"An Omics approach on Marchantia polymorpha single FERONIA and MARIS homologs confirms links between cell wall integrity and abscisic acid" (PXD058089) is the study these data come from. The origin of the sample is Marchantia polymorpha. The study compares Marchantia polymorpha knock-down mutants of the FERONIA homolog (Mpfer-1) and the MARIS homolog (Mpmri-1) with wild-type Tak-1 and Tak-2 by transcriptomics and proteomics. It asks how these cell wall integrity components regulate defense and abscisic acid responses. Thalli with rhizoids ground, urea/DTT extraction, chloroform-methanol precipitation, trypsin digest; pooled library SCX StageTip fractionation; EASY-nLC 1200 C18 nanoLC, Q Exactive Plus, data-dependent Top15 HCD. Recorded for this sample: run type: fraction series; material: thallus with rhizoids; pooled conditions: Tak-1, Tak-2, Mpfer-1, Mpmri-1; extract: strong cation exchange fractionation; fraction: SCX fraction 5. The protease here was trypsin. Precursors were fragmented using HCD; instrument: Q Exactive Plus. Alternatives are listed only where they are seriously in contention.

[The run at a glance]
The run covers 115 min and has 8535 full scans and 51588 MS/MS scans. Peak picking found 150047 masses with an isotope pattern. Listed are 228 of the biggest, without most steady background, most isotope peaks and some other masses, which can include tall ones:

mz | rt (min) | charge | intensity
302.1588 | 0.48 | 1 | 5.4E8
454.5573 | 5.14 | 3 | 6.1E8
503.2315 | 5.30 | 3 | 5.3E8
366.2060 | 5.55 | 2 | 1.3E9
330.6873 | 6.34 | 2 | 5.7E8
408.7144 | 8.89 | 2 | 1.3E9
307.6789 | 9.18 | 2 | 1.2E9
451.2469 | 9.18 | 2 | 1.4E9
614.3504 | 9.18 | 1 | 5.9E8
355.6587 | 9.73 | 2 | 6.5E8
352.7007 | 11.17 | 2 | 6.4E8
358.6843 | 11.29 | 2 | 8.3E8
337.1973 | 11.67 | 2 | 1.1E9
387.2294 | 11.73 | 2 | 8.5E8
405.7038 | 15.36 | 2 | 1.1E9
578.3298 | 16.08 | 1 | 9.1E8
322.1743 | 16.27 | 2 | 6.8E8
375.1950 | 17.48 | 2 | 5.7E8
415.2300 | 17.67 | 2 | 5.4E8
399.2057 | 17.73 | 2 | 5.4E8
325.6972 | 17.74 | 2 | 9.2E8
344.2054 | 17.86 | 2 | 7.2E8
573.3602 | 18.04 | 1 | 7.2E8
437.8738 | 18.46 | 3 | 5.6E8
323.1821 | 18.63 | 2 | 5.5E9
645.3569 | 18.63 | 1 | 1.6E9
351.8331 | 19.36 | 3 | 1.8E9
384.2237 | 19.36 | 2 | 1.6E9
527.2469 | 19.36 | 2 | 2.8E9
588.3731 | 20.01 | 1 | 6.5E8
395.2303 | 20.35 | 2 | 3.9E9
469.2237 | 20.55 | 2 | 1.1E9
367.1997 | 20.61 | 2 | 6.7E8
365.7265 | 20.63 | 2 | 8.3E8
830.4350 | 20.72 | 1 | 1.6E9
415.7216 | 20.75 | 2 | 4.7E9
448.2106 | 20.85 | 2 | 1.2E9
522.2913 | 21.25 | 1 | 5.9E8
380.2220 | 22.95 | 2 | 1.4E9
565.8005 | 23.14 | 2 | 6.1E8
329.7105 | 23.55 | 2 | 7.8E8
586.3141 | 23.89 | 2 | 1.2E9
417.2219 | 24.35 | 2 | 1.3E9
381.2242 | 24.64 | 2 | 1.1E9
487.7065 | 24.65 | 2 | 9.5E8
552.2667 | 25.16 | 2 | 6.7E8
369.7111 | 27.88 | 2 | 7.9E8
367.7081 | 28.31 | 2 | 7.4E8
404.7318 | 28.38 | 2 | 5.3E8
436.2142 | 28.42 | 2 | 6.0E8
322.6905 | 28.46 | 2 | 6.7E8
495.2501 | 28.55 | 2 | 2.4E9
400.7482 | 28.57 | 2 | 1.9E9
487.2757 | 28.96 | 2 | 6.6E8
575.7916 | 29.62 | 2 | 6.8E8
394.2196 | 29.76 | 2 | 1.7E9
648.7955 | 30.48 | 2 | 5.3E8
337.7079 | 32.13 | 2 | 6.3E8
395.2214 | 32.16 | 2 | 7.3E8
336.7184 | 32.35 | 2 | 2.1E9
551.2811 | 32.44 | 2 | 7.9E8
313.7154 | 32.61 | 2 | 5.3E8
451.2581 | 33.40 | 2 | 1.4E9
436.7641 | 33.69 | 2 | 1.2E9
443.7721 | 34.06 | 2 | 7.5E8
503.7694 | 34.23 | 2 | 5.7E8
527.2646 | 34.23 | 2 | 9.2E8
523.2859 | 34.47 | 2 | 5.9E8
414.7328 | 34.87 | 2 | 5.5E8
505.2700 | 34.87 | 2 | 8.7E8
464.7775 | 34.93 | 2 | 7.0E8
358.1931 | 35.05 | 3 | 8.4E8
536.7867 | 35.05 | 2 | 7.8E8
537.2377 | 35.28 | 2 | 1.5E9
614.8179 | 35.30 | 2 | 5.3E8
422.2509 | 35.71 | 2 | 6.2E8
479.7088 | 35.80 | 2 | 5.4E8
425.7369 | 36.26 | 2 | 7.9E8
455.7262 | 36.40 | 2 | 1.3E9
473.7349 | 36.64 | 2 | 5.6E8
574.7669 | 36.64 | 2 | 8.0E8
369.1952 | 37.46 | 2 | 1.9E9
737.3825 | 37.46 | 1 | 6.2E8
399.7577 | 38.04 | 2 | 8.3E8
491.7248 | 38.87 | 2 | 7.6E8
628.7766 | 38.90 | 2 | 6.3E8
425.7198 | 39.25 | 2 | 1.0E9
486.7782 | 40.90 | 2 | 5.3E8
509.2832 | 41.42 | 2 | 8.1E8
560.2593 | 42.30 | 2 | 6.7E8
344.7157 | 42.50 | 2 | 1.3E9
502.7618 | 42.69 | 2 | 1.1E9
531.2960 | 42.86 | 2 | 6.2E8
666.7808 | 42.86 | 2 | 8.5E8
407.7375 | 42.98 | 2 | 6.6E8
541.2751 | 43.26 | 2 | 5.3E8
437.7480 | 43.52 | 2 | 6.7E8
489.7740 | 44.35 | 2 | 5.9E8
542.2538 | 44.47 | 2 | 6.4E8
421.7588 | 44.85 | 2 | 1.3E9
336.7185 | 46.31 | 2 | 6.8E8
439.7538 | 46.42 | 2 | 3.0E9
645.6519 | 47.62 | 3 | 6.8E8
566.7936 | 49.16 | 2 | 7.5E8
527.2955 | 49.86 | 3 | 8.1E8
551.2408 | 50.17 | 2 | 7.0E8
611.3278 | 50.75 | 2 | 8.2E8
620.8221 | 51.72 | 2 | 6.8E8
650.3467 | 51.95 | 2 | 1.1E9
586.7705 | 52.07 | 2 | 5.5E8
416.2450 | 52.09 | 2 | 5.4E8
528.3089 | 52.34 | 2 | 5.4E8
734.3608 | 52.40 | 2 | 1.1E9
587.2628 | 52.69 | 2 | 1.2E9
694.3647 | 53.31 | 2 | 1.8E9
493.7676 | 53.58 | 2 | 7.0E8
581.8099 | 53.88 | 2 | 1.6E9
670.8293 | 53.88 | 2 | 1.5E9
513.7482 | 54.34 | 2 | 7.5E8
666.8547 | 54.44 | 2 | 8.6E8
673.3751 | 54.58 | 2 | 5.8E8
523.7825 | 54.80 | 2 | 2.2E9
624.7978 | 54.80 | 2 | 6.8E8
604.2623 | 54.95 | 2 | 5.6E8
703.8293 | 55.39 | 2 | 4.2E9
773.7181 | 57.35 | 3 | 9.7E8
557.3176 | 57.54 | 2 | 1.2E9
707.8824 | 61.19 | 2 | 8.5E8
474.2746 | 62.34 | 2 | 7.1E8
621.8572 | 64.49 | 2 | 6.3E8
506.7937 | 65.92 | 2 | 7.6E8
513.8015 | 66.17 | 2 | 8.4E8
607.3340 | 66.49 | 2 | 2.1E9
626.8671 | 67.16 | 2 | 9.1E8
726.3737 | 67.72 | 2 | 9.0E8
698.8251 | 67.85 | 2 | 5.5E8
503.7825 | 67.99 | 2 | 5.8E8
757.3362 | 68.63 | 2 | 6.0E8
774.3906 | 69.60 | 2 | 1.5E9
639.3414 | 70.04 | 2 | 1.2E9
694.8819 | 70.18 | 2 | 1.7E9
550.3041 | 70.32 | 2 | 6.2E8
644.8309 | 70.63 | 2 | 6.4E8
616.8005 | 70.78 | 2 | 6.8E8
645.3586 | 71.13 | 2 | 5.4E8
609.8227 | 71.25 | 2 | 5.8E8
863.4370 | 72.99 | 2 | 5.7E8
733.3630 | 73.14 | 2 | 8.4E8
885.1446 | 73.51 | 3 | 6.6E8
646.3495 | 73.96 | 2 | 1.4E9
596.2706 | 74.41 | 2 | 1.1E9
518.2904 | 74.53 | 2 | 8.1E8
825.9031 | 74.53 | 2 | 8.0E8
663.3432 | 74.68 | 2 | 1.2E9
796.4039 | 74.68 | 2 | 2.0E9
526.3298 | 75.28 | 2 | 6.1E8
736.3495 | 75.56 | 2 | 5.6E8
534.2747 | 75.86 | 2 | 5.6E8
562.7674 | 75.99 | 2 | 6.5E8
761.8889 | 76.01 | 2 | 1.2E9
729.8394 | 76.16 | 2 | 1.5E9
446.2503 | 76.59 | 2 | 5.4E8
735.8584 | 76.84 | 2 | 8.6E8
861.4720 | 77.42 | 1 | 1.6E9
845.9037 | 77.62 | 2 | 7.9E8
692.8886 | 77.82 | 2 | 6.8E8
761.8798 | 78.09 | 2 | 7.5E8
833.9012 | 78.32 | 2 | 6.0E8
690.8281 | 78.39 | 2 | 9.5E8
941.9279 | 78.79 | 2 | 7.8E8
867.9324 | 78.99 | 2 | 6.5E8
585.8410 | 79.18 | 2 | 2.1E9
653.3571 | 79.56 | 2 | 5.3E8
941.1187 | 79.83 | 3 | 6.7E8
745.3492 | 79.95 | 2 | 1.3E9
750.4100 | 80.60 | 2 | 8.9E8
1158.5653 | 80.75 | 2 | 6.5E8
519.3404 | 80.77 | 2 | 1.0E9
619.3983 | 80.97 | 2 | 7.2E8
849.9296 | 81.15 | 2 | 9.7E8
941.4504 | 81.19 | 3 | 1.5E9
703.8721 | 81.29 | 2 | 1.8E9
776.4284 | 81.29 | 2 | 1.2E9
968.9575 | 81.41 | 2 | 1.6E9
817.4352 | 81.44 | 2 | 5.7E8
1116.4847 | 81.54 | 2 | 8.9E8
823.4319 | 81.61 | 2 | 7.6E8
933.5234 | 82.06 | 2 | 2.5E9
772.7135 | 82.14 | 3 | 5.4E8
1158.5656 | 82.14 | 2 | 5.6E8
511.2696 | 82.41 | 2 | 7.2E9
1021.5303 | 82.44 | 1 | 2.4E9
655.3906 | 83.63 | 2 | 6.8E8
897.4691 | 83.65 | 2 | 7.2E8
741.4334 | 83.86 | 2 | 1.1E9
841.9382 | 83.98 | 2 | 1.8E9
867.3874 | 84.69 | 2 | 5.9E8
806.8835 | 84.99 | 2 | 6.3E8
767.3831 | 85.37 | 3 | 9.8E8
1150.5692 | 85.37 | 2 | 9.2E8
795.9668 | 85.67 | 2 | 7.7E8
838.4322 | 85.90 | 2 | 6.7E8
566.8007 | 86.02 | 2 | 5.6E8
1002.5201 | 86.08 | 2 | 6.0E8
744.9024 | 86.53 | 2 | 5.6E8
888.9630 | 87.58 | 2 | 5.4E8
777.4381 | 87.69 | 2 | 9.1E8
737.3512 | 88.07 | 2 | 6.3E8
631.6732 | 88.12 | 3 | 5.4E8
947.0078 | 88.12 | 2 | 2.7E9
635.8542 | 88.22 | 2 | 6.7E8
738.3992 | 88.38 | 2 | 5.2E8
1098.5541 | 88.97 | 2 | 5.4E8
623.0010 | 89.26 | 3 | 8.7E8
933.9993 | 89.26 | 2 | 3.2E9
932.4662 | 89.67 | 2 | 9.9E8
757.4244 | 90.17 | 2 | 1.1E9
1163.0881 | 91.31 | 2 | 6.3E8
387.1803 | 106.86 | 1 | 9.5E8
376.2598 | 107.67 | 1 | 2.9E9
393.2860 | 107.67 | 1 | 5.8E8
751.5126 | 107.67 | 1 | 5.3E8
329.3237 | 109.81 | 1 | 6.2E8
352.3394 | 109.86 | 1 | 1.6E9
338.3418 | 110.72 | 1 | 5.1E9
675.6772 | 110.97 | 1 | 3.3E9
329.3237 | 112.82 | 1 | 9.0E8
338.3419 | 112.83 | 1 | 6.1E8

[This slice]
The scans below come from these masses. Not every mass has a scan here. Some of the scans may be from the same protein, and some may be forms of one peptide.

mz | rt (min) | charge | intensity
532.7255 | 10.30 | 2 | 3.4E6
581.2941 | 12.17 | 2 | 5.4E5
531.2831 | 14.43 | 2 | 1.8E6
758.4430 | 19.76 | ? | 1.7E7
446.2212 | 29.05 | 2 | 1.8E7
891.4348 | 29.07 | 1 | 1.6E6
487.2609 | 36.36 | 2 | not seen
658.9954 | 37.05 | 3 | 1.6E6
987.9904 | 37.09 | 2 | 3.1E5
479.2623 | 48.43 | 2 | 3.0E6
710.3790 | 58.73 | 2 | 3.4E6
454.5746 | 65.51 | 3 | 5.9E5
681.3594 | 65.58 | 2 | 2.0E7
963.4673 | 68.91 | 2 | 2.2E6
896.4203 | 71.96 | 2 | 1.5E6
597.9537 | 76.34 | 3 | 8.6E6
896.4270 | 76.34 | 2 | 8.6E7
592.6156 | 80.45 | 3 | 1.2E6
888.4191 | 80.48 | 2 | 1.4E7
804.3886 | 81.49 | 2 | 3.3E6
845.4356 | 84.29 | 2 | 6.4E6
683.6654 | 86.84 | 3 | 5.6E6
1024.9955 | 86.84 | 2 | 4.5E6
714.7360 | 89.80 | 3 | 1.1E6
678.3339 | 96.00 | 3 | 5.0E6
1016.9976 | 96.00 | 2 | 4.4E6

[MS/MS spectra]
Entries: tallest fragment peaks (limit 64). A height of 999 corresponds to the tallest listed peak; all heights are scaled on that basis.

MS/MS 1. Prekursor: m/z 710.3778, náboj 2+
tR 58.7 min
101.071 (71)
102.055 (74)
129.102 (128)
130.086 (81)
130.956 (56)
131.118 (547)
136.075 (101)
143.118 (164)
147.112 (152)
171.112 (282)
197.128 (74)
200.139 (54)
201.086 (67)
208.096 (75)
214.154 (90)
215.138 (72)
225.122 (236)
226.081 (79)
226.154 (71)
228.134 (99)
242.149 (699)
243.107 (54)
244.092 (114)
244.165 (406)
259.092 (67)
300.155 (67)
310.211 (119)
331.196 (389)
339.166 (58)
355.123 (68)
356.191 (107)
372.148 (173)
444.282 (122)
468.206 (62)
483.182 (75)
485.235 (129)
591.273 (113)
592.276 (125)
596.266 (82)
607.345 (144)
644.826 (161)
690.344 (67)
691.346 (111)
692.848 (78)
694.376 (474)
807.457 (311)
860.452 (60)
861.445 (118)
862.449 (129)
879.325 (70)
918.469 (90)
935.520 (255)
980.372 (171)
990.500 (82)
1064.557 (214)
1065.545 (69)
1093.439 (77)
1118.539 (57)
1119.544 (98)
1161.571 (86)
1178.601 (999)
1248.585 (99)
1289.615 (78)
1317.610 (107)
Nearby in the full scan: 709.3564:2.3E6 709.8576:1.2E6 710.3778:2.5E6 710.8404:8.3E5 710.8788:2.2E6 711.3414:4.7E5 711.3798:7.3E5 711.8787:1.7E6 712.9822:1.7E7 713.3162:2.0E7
Peptide candidates: {"LQNEQISYLSPK": "99%"}
From: Uncharacterized protein (Mp_4g19840, A0AAF6BBR9)
Fragment ions: 147.112 = y1; 244.165 = y2; 331.196 = y3; 444.282 = y4; 607.345 = y5; 694.376 = y6; 807.457 = y7; 935.520 = y8; 1064.557 = y9; 1178.601 = y10; 242.149 = b2; 356.191 = b3; 485.235 = b4; 129.102 = y1-H2O; 130.086 = y1-NH3; 226.154 = y2-H2O; 1161.571 = y10-NH3; 644.826 = y11-H2O++; 225.122 = b2-NH3; 339.166 = b3-NH3; 468.206 = b4-NH3; 596.266 = b5-NH3; 214.154 = a2; 226.081 = internal NE-H2O; 243.107 = internal QN; 244.092 = internal NE; 372.148 = internal QNE; 101.071 = Imm-Q; 102.055 = Imm-E; 136.075 = Imm-Y
Probably mixed in: VAEEQGIVWEEK (2+), giving 171.112 = b2; 300.155 = b3; 591.273 = y4; 690.344 = y5; 860.452 = y7

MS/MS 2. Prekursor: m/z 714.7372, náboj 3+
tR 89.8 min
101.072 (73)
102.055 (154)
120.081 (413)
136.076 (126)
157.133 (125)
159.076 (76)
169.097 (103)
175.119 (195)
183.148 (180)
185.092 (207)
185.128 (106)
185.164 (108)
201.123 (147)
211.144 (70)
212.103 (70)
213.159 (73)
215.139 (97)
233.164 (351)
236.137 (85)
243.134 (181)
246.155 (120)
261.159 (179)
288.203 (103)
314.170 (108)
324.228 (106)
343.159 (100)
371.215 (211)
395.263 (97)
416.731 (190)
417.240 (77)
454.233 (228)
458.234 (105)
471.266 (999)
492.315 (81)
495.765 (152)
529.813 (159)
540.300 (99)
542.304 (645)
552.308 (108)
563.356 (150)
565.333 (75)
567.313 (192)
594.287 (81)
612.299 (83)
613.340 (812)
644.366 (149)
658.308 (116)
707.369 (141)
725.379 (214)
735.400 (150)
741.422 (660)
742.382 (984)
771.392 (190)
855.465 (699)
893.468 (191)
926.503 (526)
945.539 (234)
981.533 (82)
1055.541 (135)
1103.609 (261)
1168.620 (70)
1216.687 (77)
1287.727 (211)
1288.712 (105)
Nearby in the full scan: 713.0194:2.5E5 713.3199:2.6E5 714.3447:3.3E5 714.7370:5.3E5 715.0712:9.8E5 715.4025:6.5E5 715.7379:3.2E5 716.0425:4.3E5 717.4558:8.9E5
Peptide candidates: {"SAPSPTALPAPLLAIEAAPAQR": "99%"}
From: DUF7963 domain-containing protein (Mp_1g11890, A0AAF6AP62)
Fragment ions: 175.119 = y1; 471.266 = y4; 236.137 = y4++; 542.304 = y5; 613.340 = y6; 742.382 = y7; 855.465 = y8; 926.503 = y9; 159.076 = b2; 343.159 = b4; 612.299 = b7; 725.379 = b8; 893.468 = b10; 1103.609 = b12; 1216.687 = b13; 1287.727 = b14; 594.287 = b7-H2O; 707.369 = b8-H2O; 157.133 = internal AL-CO; 169.097 = internal AP; 183.148 = internal LP-CO; 185.092 = internal PS; 185.128 = internal AL; 211.144 = internal LP; 215.139 = internal IE-CO; 243.134 = internal IE; 314.170 = internal AIE; 324.228 = internal PLL; 395.263 = internal APLL; 492.315 = internal PAPLL; 563.356 = internal PAPLLA; 567.313 = internal PSPTAL; 101.072 = Imm-Q; 102.055 = Imm-E

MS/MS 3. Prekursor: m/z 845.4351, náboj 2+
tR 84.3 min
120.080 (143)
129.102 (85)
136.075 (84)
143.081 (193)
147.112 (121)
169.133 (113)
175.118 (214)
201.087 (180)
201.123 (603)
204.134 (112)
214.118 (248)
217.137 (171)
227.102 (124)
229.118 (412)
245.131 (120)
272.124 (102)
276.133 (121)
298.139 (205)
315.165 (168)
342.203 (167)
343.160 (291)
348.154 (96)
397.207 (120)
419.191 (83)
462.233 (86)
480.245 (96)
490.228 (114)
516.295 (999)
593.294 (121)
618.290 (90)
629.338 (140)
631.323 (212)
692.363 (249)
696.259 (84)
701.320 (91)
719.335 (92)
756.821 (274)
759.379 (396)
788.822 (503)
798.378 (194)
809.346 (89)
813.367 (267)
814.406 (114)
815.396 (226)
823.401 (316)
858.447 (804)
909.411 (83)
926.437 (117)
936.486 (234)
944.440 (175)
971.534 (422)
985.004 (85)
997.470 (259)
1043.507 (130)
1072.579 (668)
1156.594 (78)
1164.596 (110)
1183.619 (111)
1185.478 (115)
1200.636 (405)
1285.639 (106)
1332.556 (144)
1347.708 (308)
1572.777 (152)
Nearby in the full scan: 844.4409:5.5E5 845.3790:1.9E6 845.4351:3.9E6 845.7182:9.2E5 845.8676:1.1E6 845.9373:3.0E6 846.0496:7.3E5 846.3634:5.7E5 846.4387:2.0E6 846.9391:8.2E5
Peptide candidates: {"AAAEFQTIVQDPLMR": "99%"}
From: ARID domain-containing protein (AXG93_1962s1690, A0A176WG42)
Fragment ions: 175.118 = y1; 516.295 = y4; 631.323 = y5; 759.379 = y6; 858.447 = y7; 971.534 = y8; 1072.579 = y9; 1200.636 = y10; 1347.708 = y11; 143.081 = b2; 214.118 = b3; 343.160 = b4; 490.228 = b5; 618.290 = b6; 719.335 = b7; 1183.619 = y10-NH3; 701.320 = b7-H2O; 814.406 = b8-H2O; 815.396 = b8-NH3; 315.165 = a4; 462.233 = a5; 201.087 = internal AE; 217.137 = internal LM-CO; 245.131 = internal LM; 272.124 = internal AAE; 276.133 = internal FQ; 348.154 = internal AEF; 419.191 = internal AAEF; 120.080 = Imm-F

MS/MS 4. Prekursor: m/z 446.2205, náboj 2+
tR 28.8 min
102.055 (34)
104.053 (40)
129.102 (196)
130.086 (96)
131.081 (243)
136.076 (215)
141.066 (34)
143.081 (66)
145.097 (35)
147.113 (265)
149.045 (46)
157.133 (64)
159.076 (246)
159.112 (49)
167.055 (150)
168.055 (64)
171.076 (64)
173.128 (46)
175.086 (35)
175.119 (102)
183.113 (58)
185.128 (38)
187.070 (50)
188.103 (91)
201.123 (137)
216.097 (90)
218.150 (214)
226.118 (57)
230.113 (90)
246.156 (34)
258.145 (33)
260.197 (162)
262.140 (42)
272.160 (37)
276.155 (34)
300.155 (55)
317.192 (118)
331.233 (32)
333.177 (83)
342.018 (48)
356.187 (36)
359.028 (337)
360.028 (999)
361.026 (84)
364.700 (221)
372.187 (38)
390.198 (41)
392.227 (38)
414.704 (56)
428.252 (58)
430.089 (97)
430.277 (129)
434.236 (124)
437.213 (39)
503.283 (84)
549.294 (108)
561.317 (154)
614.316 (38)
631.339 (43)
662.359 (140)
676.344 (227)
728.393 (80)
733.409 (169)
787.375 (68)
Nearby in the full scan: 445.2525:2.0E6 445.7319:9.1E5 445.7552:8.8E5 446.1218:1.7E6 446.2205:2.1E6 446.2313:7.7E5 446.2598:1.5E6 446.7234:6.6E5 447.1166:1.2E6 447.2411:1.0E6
Peptide candidates: {"NTDMLAAR": "90%"}
From: Dynamin-related protein 1E (Mp_4g10080, A0AAF6B8B5)
Fragment ions: 175.119 = y1; 246.156 = y2; 317.192 = y3; 430.277 = y4; 561.317 = y5; 676.344 = y6; 216.097 = b2; 188.103 = a2; 437.213 = precursor-H2O++; 104.053 = Imm-M

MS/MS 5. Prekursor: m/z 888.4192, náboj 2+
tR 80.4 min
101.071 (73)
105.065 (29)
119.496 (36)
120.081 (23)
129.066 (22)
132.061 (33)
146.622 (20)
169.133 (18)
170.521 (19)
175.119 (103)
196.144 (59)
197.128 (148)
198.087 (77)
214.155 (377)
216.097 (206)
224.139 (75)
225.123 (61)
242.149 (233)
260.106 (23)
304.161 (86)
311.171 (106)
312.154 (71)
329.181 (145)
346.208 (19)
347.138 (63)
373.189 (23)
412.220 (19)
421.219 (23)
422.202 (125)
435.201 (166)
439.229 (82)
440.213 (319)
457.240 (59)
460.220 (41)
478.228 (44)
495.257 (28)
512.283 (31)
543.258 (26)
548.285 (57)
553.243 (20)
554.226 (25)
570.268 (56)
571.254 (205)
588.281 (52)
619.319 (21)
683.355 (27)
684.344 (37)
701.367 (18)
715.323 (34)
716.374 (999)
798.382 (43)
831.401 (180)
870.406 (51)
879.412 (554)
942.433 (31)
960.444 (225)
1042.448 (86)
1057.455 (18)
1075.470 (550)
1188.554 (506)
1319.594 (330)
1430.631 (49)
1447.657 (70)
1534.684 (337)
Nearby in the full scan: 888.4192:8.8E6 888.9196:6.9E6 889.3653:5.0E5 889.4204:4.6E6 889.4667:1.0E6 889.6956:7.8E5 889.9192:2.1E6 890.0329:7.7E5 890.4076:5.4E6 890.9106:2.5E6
Peptide candidates: {"QLSQMLDEDPALMER": "99%"}
From: Dynamin-related protein 1E (Mp_4g10080, A0AAF6B8B5)
Fragment ions: 175.119 = y1; 304.161 = y2; 435.201 = y3; 548.285 = y4; 619.319 = y5; 716.374 = y6; 831.401 = y7; 960.444 = y8; 1075.470 = y9; 1188.554 = y10; 1319.594 = y11; 1447.657 = y12; 1534.684 = y13; 242.149 = b2; 329.181 = b3; 457.240 = b4; 588.281 = b5; 701.367 = b6; 942.433 = y8-H2O; 1057.455 = y9-H2O; 1430.631 = y12-NH3; 715.323 = y12-H2O++; 224.139 = b2-H2O; 225.123 = b2-NH3; 311.171 = b3-H2O; 312.154 = b3-NH3; 439.229 = b4-H2O; 440.213 = b4-NH3; 570.268 = b5-H2O; 571.254 = b5-NH3; 683.355 = b6-H2O; 684.344 = b6-NH3; 798.382 = b7-H2O; 1042.448 = b9-H2O; 101.071 = a1; 214.155 = a2; 879.412 = precursor-H2O++; 198.087 = internal SQ-H2O; 216.097 = internal SQ; 260.106 = internal QM; 347.138 = internal SQM; 373.189 = internal QML; 460.220 = internal LSQM

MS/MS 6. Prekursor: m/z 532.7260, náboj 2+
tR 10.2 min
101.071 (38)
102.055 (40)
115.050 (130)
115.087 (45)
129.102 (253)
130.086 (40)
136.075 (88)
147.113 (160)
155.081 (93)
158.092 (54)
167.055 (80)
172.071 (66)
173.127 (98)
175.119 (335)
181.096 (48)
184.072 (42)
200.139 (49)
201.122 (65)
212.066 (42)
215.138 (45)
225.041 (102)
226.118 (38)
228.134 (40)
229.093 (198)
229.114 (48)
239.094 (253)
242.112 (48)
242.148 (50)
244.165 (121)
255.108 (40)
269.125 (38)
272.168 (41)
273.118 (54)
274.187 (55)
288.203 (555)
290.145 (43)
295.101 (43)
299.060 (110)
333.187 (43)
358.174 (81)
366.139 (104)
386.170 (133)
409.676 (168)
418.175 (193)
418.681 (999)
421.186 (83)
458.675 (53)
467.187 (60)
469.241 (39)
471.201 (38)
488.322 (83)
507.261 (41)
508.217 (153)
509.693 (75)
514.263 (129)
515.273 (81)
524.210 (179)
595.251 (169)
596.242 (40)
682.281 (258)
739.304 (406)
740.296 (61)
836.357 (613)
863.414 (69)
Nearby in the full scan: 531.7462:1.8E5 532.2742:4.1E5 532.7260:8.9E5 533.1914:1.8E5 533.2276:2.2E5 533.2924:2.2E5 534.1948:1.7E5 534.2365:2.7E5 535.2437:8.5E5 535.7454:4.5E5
Peptide candidates: {"GGNPGSSSMDR": "99%"}
From: Dynamin-related protein 1E (Mp_4g10080, A0AAF6B8B5)
Fragment ions: 175.119 = y1; 290.145 = y2; 421.186 = y3; 508.217 = y4; 595.251 = y5; 682.281 = y6; 739.304 = y7; 836.357 = y8; 418.681 = y8++; 115.050 = b2; 229.093 = b3; 158.092 = y1-NH3; 273.118 = y2-NH3; 409.676 = y8-H2O++; 467.187 = y9-NH3++; 212.066 = b3-NH3; 366.139 = b5-NH3; 524.210 = precursor-NH3++; 155.081 = internal PG; 172.071 = internal GN; 242.112 = internal PGS; 269.125 = internal GNP

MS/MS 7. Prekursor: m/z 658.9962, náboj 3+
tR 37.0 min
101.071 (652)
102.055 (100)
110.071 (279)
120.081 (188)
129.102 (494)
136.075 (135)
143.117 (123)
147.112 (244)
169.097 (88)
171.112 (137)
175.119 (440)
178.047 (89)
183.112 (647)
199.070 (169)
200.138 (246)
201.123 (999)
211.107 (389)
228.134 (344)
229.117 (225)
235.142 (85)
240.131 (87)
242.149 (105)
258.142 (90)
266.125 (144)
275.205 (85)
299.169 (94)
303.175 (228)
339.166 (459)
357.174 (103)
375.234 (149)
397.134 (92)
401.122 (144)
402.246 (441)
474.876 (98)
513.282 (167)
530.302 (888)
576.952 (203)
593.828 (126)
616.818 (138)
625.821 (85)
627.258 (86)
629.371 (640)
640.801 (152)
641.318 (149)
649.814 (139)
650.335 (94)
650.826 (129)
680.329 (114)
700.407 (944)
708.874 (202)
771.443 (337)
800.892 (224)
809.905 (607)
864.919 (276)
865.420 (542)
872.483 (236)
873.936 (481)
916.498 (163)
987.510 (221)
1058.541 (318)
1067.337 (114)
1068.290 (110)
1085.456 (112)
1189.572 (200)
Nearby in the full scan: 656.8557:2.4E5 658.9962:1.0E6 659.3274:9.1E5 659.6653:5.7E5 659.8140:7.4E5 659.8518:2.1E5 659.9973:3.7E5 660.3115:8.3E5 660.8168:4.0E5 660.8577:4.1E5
Peptide candidates: {"EVQSDTEKADTAAVQVQR": "99%"}
From: Uncharacterized protein (Mp_4g19840, A0AAF6BBR9)
Fragment ions: 175.119 = y1; 303.175 = y2; 402.246 = y3; 530.302 = y4; 629.371 = y5; 700.407 = y6; 771.443 = y7; 872.483 = y8; 987.510 = y9; 1058.541 = y10; 593.828 = y11++; 708.874 = y13++; 809.905 = y15++; 873.936 = y16++; 229.117 = b2; 357.174 = b3; 513.282 = y4-NH3; 800.892 = y15-H2O++; 864.919 = y16-H2O++; 865.420 = y16-NH3++; 211.107 = b2-H2O; 339.166 = b3-H2O; 1085.456 = b10-H2O; 102.055 = a1; 201.123 = a2; 143.117 = internal AV-CO; 171.112 = internal AV; 200.138 = internal KA; 228.134 = internal VQ; 240.131 = internal EK-H2O; 242.149 = internal AAV; 258.142 = internal EK; 299.169 = internal AVQ; 101.071 = Imm-Q

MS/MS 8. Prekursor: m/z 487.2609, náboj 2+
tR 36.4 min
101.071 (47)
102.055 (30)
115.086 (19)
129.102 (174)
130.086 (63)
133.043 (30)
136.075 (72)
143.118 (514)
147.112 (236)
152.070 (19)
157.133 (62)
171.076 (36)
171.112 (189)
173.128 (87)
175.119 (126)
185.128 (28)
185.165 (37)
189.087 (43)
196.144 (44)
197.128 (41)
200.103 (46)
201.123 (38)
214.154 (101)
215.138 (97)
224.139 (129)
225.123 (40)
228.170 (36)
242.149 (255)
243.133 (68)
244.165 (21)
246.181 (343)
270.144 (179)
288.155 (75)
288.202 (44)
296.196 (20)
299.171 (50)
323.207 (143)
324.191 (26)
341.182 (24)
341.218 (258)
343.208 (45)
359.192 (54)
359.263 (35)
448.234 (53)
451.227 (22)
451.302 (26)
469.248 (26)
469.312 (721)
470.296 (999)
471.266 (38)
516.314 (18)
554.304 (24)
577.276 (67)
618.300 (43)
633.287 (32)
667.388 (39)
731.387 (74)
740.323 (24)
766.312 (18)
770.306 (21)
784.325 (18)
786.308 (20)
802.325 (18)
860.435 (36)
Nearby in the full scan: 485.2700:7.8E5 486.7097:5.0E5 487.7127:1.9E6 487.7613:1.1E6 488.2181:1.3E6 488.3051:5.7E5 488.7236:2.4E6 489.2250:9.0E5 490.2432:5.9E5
Peptide candidates: {"LEIM(+15.99)QPAR": "90%"}
From: Uncharacterized protein (Mp_4g19840, A0AAF6BBR9)
Fragment ions: 175.119 = y1; 343.208 = y3; 471.266 = y4; 618.300 = y5; 731.387 = y6; 860.435 = y7; 243.133 = b2; 554.304 = y5-CH4SO; 667.388 = y6-CH4SO; 225.123 = b2-H2O; 215.138 = a2; 101.071 = Imm-Q; 102.055 = Imm-E

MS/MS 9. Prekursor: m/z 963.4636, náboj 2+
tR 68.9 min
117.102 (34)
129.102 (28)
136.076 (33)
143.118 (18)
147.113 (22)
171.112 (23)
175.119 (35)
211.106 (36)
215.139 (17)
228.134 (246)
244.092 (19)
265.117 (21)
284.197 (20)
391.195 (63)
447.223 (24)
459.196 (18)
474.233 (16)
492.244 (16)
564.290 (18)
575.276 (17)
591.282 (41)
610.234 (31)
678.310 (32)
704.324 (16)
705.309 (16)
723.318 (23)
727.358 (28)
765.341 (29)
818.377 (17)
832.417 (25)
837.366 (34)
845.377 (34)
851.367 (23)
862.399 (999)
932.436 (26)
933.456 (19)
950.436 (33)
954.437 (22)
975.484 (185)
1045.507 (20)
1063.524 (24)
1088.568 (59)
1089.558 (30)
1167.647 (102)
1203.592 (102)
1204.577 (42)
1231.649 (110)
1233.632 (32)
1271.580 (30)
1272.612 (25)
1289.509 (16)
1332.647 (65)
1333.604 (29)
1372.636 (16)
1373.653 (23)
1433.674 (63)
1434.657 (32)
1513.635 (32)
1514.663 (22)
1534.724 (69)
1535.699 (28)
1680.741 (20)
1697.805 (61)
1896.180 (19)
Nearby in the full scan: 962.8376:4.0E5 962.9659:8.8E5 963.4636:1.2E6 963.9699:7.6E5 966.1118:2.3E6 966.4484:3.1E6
Peptide candidates: {"VQYTTEDLLPSSGSANSR via the M+1 peak": "99%"}
From: Uncharacterized protein (Mp_4g19840, A0AAF6BBR9)
Fragment ions: 175.119 = y1; 447.223 = y4; 591.282 = y6; 678.310 = y7; 765.341 = y8; 862.399 = y9; 975.484 = y10; 1088.568 = y11; 1203.592 = y12; 1332.647 = y13; 1433.674 = y14; 1534.724 = y15; 1697.805 = y16; 228.134 = b2; 391.195 = b3; 492.244 = b4; 837.366 = b7; 950.436 = b8; 1063.524 = b9; 845.377 = y9-NH3; 1680.741 = y16-NH3; 211.106 = b2-NH3; 474.233 = b4-H2O; 575.276 = b5-H2O; 704.324 = b6-H2O; 705.309 = b6-NH3; 932.436 = b8-H2O; 1045.507 = b9-H2O; 1373.653 = b13-H2O; 954.437 = precursor-NH3++; 265.117 = internal YT; 136.076 = Imm-Y

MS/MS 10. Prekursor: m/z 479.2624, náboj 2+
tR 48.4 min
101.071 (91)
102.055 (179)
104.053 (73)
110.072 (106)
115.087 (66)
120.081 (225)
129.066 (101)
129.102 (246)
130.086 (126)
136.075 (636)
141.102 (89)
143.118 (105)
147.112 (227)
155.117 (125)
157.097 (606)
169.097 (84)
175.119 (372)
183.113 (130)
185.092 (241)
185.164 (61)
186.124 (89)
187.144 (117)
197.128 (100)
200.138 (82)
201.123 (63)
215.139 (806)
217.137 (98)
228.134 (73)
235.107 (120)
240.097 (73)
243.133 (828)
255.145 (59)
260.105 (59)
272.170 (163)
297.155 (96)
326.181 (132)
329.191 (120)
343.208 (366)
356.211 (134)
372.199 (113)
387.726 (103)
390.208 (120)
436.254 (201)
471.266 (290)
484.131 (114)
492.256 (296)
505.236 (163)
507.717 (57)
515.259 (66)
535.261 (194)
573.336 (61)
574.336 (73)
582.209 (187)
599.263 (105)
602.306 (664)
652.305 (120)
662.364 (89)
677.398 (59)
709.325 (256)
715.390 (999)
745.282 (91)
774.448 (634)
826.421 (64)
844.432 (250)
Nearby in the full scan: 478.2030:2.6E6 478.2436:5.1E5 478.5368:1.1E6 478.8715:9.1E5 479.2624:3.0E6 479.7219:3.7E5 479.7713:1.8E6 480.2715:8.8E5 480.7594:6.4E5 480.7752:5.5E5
Compared with scan 8, this peptide measures about 16.00 Da lighter. Shared peaks include that scan's b2, y1, y3 and y4. Shifted by that mass: scan 8's y5 to 602.306, y6 to 715.390, y7 to 844.432.
Peptide candidates: {"LEIMQPAR": "98%"}
From: Uncharacterized protein (Mp_4g19840, A0AAF6BBR9)
Fragment ions: 175.119 = y1; 343.208 = y3; 471.266 = y4; 602.306 = y5; 715.390 = y6; 844.432 = y7; 243.133 = b2; 326.181 = y3-NH3; 826.421 = y7-H2O; 215.139 = a2; 297.155 = internal QPA; 101.071 = Imm-Q; 102.055 = Imm-E; 104.053 = Imm-M

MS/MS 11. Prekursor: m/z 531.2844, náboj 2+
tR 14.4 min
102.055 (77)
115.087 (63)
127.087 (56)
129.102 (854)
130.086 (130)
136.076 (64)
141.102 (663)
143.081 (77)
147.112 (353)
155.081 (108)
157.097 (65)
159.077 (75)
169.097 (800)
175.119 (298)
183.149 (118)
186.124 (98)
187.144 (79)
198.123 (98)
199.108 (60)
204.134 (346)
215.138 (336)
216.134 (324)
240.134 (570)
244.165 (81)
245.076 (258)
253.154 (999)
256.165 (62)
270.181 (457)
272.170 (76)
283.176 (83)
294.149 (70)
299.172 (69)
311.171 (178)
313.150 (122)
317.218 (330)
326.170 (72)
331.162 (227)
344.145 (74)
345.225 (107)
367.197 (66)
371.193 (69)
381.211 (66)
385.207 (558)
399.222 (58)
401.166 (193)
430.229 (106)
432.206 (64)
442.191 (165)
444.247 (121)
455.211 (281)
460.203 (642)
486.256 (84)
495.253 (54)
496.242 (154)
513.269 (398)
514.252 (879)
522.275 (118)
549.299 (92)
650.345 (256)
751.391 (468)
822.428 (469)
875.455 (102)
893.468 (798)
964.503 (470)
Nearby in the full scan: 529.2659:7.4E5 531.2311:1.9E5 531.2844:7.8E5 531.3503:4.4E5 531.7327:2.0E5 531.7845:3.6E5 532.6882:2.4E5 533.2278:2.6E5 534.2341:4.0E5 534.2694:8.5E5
Peptide candidates: {"PAAATTTSSVR": "99%"}
From: DUF7963 domain-containing protein (Mp_1g11890, A0AAF6AP62)
Fragment ions: 175.119 = y1; 549.299 = y5; 650.345 = y6; 751.391 = y7; 822.428 = y8; 893.468 = y9; 964.503 = y10; 169.097 = b2; 240.134 = b3; 311.171 = b4; 513.269 = b6; 367.197 = y7-H2O++; 875.455 = y9-H2O; 495.253 = b6-H2O; 141.102 = a2; 283.176 = a4; 522.275 = precursor-H2O++

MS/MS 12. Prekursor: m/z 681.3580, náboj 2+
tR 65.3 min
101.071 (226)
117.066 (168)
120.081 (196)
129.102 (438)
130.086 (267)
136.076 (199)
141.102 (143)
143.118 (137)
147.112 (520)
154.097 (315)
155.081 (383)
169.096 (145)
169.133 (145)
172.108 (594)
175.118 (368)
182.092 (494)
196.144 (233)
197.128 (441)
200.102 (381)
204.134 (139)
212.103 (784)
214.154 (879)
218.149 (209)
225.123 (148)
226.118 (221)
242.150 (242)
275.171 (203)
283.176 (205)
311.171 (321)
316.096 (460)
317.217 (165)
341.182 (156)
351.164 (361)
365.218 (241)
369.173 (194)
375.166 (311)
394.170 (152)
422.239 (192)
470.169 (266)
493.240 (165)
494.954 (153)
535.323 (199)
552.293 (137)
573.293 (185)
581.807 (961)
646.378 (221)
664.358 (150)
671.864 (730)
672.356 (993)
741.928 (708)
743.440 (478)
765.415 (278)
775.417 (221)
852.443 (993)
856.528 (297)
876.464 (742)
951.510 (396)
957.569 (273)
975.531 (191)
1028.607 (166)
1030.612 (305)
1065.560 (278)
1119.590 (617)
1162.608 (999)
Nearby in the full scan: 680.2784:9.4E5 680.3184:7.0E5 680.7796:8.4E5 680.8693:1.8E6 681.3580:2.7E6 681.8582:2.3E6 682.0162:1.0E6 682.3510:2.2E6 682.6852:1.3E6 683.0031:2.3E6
Peptide candidates: {"QAPNVSTEGLFAK": "99%"}
From: ARID domain-containing protein (AXG93_1962s1690, A0A176WG42)
Fragment ions: 147.112 = y1; 218.149 = y2; 365.218 = y3; 535.323 = y5; 765.415 = y7; 852.443 = y8; 951.510 = y9; 1065.560 = y10; 1162.608 = y11; 581.807 = y11++; 200.102 = b2; 129.102 = y1-H2O; 130.086 = y1-NH3; 573.293 = y11-NH3++; 182.092 = b2-H2O; 394.170 = b4-NH3; 493.240 = b5-NH3; 101.071 = a1; 172.108 = a2; 672.356 = precursor-H2O++; 311.171 = internal PNV; 120.081 = Imm-F

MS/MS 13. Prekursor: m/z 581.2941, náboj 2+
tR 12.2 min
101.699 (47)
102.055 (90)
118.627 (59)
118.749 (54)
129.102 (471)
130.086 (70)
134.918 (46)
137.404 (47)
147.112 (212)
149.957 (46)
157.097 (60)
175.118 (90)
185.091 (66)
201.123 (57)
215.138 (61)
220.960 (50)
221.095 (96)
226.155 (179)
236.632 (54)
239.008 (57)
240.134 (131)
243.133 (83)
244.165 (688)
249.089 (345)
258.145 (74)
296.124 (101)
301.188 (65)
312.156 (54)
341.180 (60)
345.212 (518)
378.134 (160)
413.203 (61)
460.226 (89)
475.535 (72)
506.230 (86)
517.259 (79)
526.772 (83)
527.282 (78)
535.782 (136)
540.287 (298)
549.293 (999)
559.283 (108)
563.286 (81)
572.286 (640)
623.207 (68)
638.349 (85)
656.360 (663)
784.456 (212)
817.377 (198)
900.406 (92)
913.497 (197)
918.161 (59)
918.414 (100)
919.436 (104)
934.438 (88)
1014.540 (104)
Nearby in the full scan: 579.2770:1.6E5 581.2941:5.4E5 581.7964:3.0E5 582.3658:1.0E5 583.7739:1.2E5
Peptide candidates: {"M(+15.99)TEKPVDTPK": "99%"}
From: Uncharacterized protein (Mp_4g19840, A0AAF6BBR9)
Fragment ions: 147.112 = y1; 244.165 = y2; 345.212 = y3; 656.360 = y6; 784.456 = y7; 913.497 = y8; 1014.540 = y9; 249.089 = b2; 378.134 = b3; 506.230 = b4; 817.377 = b7; 918.414 = b8; 129.102 = y1-H2O; 130.086 = y1-NH3; 226.155 = y2-H2O; 638.349 = y6-H2O; 185.091 = b2-CH4SO; 900.406 = b8-H2O; 221.095 = a2; 549.293 = precursor-CH4SO++; 572.286 = precursor-H2O++; 240.134 = internal EK-H2O; 258.145 = internal EK; 312.156 = internal PVD; 413.203 = internal PVDT; 102.055 = Imm-E

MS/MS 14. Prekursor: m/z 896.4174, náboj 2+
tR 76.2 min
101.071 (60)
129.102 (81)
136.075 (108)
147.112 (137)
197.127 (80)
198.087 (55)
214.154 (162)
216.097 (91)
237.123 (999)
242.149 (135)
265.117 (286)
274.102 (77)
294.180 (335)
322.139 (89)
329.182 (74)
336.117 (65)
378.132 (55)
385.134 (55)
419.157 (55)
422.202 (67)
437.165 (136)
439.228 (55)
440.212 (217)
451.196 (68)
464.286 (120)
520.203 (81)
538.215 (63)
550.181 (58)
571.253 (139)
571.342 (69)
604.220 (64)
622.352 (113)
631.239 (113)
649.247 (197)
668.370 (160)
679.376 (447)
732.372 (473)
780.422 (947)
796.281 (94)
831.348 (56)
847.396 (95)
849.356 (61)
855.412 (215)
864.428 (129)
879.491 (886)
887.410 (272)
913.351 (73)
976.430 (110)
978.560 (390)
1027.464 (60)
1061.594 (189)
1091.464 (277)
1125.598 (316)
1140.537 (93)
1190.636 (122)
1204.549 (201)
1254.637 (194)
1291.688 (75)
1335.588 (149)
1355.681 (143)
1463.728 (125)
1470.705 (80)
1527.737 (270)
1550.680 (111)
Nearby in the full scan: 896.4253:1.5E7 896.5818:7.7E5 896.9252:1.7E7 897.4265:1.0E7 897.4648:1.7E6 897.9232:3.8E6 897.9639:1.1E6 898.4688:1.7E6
Compared with scan 5, this peptide measures about 16.00 Da heavier. The peaks in common include scan 5's b2 and b3. Shifted by that mass: scan 5's y3 to 451.196, y6 to 732.372, y7 to 847.396, y8 to 976.430, y9 to 1091.464.
Peptide candidates: {"QLSQMLDEDPALM(+15.99)ER": "99%"}
From: Dynamin-related protein 1E (Mp_4g10080, A0AAF6B8B5)
Fragment ions: 451.196 = y3; 732.372 = y6; 847.396 = y7; 976.430 = y8; 1091.464 = y9; 1204.549 = y10; 1335.588 = y11; 1550.680 = y13; 242.149 = b2; 329.182 = b3; 668.370 = y6-CH4SO; 1027.464 = y9-CH4SO; 439.228 = b4-H2O; 440.212 = b4-NH3; 571.253 = b5-NH3; 101.071 = a1; 214.154 = a2; 887.410 = precursor-H2O++

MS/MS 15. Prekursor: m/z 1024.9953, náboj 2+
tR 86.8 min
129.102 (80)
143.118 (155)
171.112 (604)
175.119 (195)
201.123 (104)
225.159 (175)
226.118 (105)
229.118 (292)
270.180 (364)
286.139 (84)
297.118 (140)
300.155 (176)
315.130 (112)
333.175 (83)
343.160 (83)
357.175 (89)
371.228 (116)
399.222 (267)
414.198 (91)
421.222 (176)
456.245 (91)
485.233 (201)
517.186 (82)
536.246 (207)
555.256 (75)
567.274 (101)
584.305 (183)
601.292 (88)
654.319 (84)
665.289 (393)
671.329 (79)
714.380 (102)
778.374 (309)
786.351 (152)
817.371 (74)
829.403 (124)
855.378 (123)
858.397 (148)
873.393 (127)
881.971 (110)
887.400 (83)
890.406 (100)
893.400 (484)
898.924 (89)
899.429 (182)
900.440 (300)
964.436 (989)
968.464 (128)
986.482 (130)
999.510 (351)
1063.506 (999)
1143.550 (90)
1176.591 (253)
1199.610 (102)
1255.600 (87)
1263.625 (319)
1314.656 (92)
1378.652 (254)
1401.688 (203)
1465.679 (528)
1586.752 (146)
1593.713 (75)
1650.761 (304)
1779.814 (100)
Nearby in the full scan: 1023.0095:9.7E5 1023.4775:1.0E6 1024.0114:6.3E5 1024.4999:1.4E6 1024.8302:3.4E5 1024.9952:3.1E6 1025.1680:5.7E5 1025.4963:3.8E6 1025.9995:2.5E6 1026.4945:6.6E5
Peptide candidates: {"VAVEGQSDSIVADIEDM(+15.99)VR": "99%"}
From: Dynamin-related protein 1E (Mp_4g10080, A0AAF6B8B5)
Fragment ions: 175.119 = y1; 421.222 = y3; 536.246 = y4; 665.289 = y5; 778.374 = y6; 893.400 = y7; 964.436 = y8; 1063.506 = y9; 1176.591 = y10; 1263.625 = y11; 1378.652 = y12; 1465.679 = y13; 1650.761 = y15; 1779.814 = y16; 890.406 = y16++; 171.112 = b2; 270.180 = b3; 399.222 = b4; 456.245 = b5; 584.305 = b6; 671.329 = b7; 873.393 = b9; 986.482 = b10; 601.292 = y5-CH4SO; 714.380 = y6-CH4SO; 829.403 = y7-CH4SO; 900.440 = y8-CH4SO; 999.510 = y9-CH4SO; 1314.656 = y12-CH4SO; 1401.688 = y13-CH4SO; 1586.752 = y15-CH4SO; 817.371 = y15-NH3++; 567.274 = b6-NH3; 855.378 = b9-H2O; 968.464 = b10-H2O; 143.118 = a2; 371.228 = a4; 201.123 = internal SI; 229.118 = internal VE; 286.139 = internal VEG; 297.118 = internal EGQ-H2O; 300.155 = internal AVE; 315.130 = internal EGQ; 357.175 = internal AVEG; 414.198 = internal VEGQ

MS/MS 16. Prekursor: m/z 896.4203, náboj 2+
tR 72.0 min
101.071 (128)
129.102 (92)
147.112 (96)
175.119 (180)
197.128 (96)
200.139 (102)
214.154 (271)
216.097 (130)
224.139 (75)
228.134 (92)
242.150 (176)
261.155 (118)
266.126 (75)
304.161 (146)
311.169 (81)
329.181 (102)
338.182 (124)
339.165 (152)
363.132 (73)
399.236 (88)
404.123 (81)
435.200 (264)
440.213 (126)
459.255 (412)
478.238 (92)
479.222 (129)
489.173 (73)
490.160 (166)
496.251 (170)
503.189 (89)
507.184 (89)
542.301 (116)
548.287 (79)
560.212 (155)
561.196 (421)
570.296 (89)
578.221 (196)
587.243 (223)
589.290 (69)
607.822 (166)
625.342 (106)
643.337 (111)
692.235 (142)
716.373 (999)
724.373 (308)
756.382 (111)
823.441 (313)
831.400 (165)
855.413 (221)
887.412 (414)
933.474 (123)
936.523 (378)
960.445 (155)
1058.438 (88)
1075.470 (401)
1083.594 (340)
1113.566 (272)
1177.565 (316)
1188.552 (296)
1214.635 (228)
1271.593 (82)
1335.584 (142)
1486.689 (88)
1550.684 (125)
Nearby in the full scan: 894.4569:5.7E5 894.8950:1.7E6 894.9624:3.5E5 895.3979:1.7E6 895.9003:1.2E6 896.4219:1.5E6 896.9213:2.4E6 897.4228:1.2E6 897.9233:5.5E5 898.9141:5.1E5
The same precursor as scan 14, but 4 min earlier. A modification may sit on another residue here, which would move the fragments between the two sites. Shared peaks include scan 14's b2, b3, y11 and y13.
Peptide candidates: {"QLSQM(+15.99)LDEDPALMER": "99%"}
From: Dynamin-related protein 1E (Mp_4g10080, A0AAF6B8B5)
Fragment ions: 175.119 = y1; 304.161 = y2; 435.200 = y3; 548.287 = y4; 716.373 = y6; 831.400 = y7; 960.445 = y8; 1075.470 = y9; 1188.552 = y10; 1335.584 = y11; 1550.684 = y13; 242.150 = b2; 329.181 = b3; 1271.593 = y11-CH4SO; 1486.689 = y13-CH4SO; 224.139 = b2-H2O; 311.169 = b3-H2O; 440.213 = b4-NH3; 587.243 = b5-NH3; 1058.438 = b9-H2O; 101.071 = a1; 214.154 = a2; 887.412 = precursor-H2O++; 216.097 = internal SQ; 363.132 = internal SQM(+15.99)

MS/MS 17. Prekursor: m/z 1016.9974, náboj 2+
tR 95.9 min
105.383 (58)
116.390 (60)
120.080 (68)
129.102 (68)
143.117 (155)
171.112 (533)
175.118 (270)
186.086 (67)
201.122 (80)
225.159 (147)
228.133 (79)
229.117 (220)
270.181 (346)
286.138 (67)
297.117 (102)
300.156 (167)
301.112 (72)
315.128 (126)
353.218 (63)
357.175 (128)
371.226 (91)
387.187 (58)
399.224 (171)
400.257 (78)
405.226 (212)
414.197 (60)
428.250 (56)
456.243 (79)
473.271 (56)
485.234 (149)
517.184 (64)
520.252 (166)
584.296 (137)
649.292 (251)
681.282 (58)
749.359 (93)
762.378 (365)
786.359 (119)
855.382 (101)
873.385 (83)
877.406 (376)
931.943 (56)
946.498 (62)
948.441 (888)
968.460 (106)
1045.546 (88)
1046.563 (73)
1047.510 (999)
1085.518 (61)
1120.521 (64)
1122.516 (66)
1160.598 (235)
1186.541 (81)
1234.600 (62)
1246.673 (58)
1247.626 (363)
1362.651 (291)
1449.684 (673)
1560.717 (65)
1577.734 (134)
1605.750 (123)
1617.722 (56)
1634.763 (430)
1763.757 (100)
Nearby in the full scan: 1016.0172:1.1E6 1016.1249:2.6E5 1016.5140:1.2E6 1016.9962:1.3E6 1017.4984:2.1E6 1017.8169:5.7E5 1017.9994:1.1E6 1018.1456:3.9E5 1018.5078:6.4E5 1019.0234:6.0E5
Relative to scan 15, the neutral mass is about 16.00 Da lighter. The peaks in common include that scan's b2, b3, b4, b5, b6, b9 and y1. Moved by the same mass: that scan's y3 to 405.226, y4 to 520.252, y5 to 649.292, y6 to 762.378, y7 to 877.406.
Peptide candidates: {"VAVEGQSDSIVADIEDMVR": "99%"}
From: Dynamin-related protein 1E (Mp_4g10080, A0AAF6B8B5)
Fragment ions: 175.118 = y1; 405.226 = y3; 520.252 = y4; 649.292 = y5; 762.378 = y6; 877.406 = y7; 948.441 = y8; 1047.510 = y9; 1160.598 = y10; 1247.626 = y11; 1362.651 = y12; 1449.684 = y13; 1577.734 = y14; 1634.763 = y15; 931.943 = y17++; 171.112 = b2; 270.181 = b3; 399.224 = b4; 456.243 = b5; 584.296 = b6; 786.359 = b8; 873.385 = b9; 1560.717 = y14-NH3; 855.382 = b9-H2O; 968.460 = b10-H2O; 143.117 = a2; 371.226 = a4; 428.250 = a5; 186.086 = internal GQ; 201.122 = internal SI; 229.117 = internal VE; 286.138 = internal VEG; 297.117 = internal EGQ-H2O; 300.156 = internal AVE; 315.128 = internal EGQ; 357.175 = internal AVEG; 414.197 = internal VEGQ

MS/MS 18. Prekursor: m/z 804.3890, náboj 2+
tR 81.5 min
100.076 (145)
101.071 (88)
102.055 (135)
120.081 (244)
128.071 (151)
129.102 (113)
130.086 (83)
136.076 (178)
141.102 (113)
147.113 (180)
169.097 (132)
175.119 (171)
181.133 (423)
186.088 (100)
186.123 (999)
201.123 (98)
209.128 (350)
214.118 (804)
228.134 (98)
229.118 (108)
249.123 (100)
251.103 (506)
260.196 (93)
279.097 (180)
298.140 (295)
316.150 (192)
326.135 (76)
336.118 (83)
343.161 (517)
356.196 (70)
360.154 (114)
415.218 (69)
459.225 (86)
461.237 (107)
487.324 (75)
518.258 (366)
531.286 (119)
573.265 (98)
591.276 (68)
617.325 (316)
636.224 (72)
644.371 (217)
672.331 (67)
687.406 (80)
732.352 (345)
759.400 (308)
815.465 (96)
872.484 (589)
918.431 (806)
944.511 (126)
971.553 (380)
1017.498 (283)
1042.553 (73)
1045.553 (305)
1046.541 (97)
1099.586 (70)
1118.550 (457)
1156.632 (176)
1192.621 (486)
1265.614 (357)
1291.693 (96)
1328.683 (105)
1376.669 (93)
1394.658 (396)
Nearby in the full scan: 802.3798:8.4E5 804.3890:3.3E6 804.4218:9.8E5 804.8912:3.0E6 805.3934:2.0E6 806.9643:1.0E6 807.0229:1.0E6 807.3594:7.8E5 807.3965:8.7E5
Peptide candidates: {"NVEFTVWDVGGQEK": "99%"}
From: ARID domain-containing protein (AXG93_1962s1690, A0A176WG42)
Fragment ions: 147.113 = y1; 461.237 = y4; 518.258 = y5; 617.325 = y6; 732.352 = y7; 918.431 = y8; 1017.498 = y9; 1118.550 = y10; 1265.614 = y11; 1394.658 = y12; 214.118 = b2; 343.161 = b3; 591.276 = b5; 129.102 = y1-H2O; 130.086 = y1-NH3; 326.135 = b3-NH3; 573.265 = b5-H2O; 672.331 = b6-H2O; 186.123 = a2; 186.088 = internal GQ; 201.123 = internal TV; 229.118 = internal VE; 249.123 = internal FT; 101.071 = Imm-Q; 102.055 = Imm-E; 120.081 = Imm-F

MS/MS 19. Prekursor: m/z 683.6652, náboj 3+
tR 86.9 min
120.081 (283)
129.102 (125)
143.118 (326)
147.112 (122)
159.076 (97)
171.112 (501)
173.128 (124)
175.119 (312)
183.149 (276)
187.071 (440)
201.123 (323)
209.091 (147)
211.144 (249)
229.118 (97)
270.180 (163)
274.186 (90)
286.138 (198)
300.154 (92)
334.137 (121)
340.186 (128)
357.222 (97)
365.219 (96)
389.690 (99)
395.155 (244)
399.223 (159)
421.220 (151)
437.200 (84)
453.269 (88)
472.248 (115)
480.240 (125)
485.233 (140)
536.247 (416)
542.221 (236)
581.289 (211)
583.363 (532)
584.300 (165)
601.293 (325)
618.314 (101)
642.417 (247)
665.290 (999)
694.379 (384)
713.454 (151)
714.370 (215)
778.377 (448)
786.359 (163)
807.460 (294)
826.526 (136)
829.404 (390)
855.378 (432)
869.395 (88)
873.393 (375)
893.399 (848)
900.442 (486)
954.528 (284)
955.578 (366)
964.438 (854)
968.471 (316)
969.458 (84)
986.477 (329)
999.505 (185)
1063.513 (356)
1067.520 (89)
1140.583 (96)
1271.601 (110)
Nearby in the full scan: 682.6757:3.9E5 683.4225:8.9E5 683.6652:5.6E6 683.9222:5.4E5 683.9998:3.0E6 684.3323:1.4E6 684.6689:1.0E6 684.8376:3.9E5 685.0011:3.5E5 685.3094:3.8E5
Same neutral mass as scan 15, at another charge and at about the same time. Recurring here: that scan's y1, y3, y4, y5, y6, y7, y8 and y9.
Peptide candidates: {"VAVEGQSDSIVADIEDM(+15.99)VR": "99%"}
From: Dynamin-related protein 1E (Mp_4g10080, A0AAF6B8B5)
Fragment ions: 175.119 = y1; 274.186 = y2; 421.220 = y3; 536.247 = y4; 665.290 = y5; 778.377 = y6; 389.690 = y6++; 893.399 = y7; 964.438 = y8; 1063.513 = y9; 171.112 = b2; 270.180 = b3; 399.223 = b4; 584.300 = b6; 786.359 = b8; 873.393 = b9; 986.477 = b10; 1271.601 = b13; 357.222 = y3-CH4SO; 472.248 = y4-CH4SO; 601.293 = y5-CH4SO; 829.404 = y7-CH4SO; 900.442 = y8-CH4SO; 999.505 = y9-CH4SO; 855.378 = b9-H2O; 968.471 = b10-H2O; 969.458 = b10-NH3; 143.118 = a2; 159.076 = internal EG-CO; 173.128 = internal SI-CO; 187.071 = internal EG; 201.123 = internal SI; 229.118 = internal VE; 286.138 = internal VEG; 300.154 = internal AVE

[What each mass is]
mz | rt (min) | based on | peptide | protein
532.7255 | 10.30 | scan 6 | GGNPGSSSMDR | Dynamin-related protein 1E (A0AAF6B8B5)
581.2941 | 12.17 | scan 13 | M(+15.99)TEKPVDTPK | Uncharacterized protein (A0AAF6BBR9)
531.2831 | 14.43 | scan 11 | PAAATTTSSVR | DUF7963 domain-containing protein (A0AAF6AP62)
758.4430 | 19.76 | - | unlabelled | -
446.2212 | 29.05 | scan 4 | NTDMLAAR | Dynamin-related protein 1E (A0AAF6B8B5)
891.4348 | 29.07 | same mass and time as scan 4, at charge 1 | NTDMLAAR | Dynamin-related protein 1E (A0AAF6B8B5)
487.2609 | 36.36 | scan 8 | LEIM(+15.99)QPAR | Uncharacterized protein (A0AAF6BBR9)
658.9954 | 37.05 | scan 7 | EVQSDTEKADTAAVQVQR | Uncharacterized protein (A0AAF6BBR9)
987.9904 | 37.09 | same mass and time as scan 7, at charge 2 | EVQSDTEKADTAAVQVQR | Uncharacterized protein (A0AAF6BBR9)
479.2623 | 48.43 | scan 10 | LEIMQPAR | Uncharacterized protein (A0AAF6BBR9)
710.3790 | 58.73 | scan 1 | LQNEQISYLSPK | Uncharacterized protein (A0AAF6BBR9)
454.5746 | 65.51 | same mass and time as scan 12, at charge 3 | QAPNVSTEGLFAK | ARID domain-containing protein (A0A176WG42)
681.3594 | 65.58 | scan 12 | QAPNVSTEGLFAK | ARID domain-containing protein (A0A176WG42)
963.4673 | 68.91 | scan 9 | VQYTTEDLLPSSGSANSR via the M+1 peak | Uncharacterized protein (A0AAF6BBR9)
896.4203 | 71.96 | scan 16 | QLSQM(+15.99)LDEDPALMER | Dynamin-related protein 1E (A0AAF6B8B5)
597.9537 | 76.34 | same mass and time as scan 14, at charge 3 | QLSQMLDEDPALM(+15.99)ER | Dynamin-related protein 1E (A0AAF6B8B5)
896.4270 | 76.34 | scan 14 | QLSQMLDEDPALM(+15.99)ER | Dynamin-related protein 1E (A0AAF6B8B5)
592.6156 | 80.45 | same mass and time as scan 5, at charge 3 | QLSQMLDEDPALMER | Dynamin-related protein 1E (A0AAF6B8B5)
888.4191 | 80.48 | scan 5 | QLSQMLDEDPALMER | Dynamin-related protein 1E (A0AAF6B8B5)
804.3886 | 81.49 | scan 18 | NVEFTVWDVGGQEK | ARID domain-containing protein (A0A176WG42)
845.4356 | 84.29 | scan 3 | AAAEFQTIVQDPLMR | ARID domain-containing protein (A0A176WG42)
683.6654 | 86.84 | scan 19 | VAVEGQSDSIVADIEDM(+15.99)VR | Dynamin-related protein 1E (A0AAF6B8B5)
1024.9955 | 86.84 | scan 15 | VAVEGQSDSIVADIEDM(+15.99)VR | Dynamin-related protein 1E (A0AAF6B8B5)
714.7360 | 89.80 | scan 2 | SAPSPTALPAPLLAIEAAPAQR | DUF7963 domain-containing protein (A0AAF6AP62)
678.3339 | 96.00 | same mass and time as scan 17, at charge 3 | VAVEGQSDSIVADIEDMVR | Dynamin-related protein 1E (A0AAF6B8B5)
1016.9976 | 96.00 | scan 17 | VAVEGQSDSIVADIEDMVR | Dynamin-related protein 1E (A0AAF6B8B5)

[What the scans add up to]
- Scans 1, 7, 8, 9, 10 and 13: 5 peptides of Uncharacterized protein (Mp_4g19840, A0AAF6BBR9). These scans cover residues 28-45, 177-188, 206-215, 299-316 and 398-405 of its 502 residues.
- Scans 2 and 11: 2 peptides of DUF7963 domain-containing protein (Mp_1g11890, A0AAF6AP62). These scans cover residues 117-127 and 130-151 of its 755 residues.
- Scans 3, 12 and 18: 3 peptides of ARID domain-containing protein (AXG93_1962s1690, A0A176WG42). These scans cover residues 53-65, 740-753 and 783-797 of its 849 residues.
- Scans 4, 5, 6, 14, 15, 16, 17 and 19: 4 peptides of Dynamin-related protein 1E (Mp_4g10080, A0AAF6B8B5). These scans cover residues 148-166, 250-257, 501-511 and 570-584 of its 646 residues.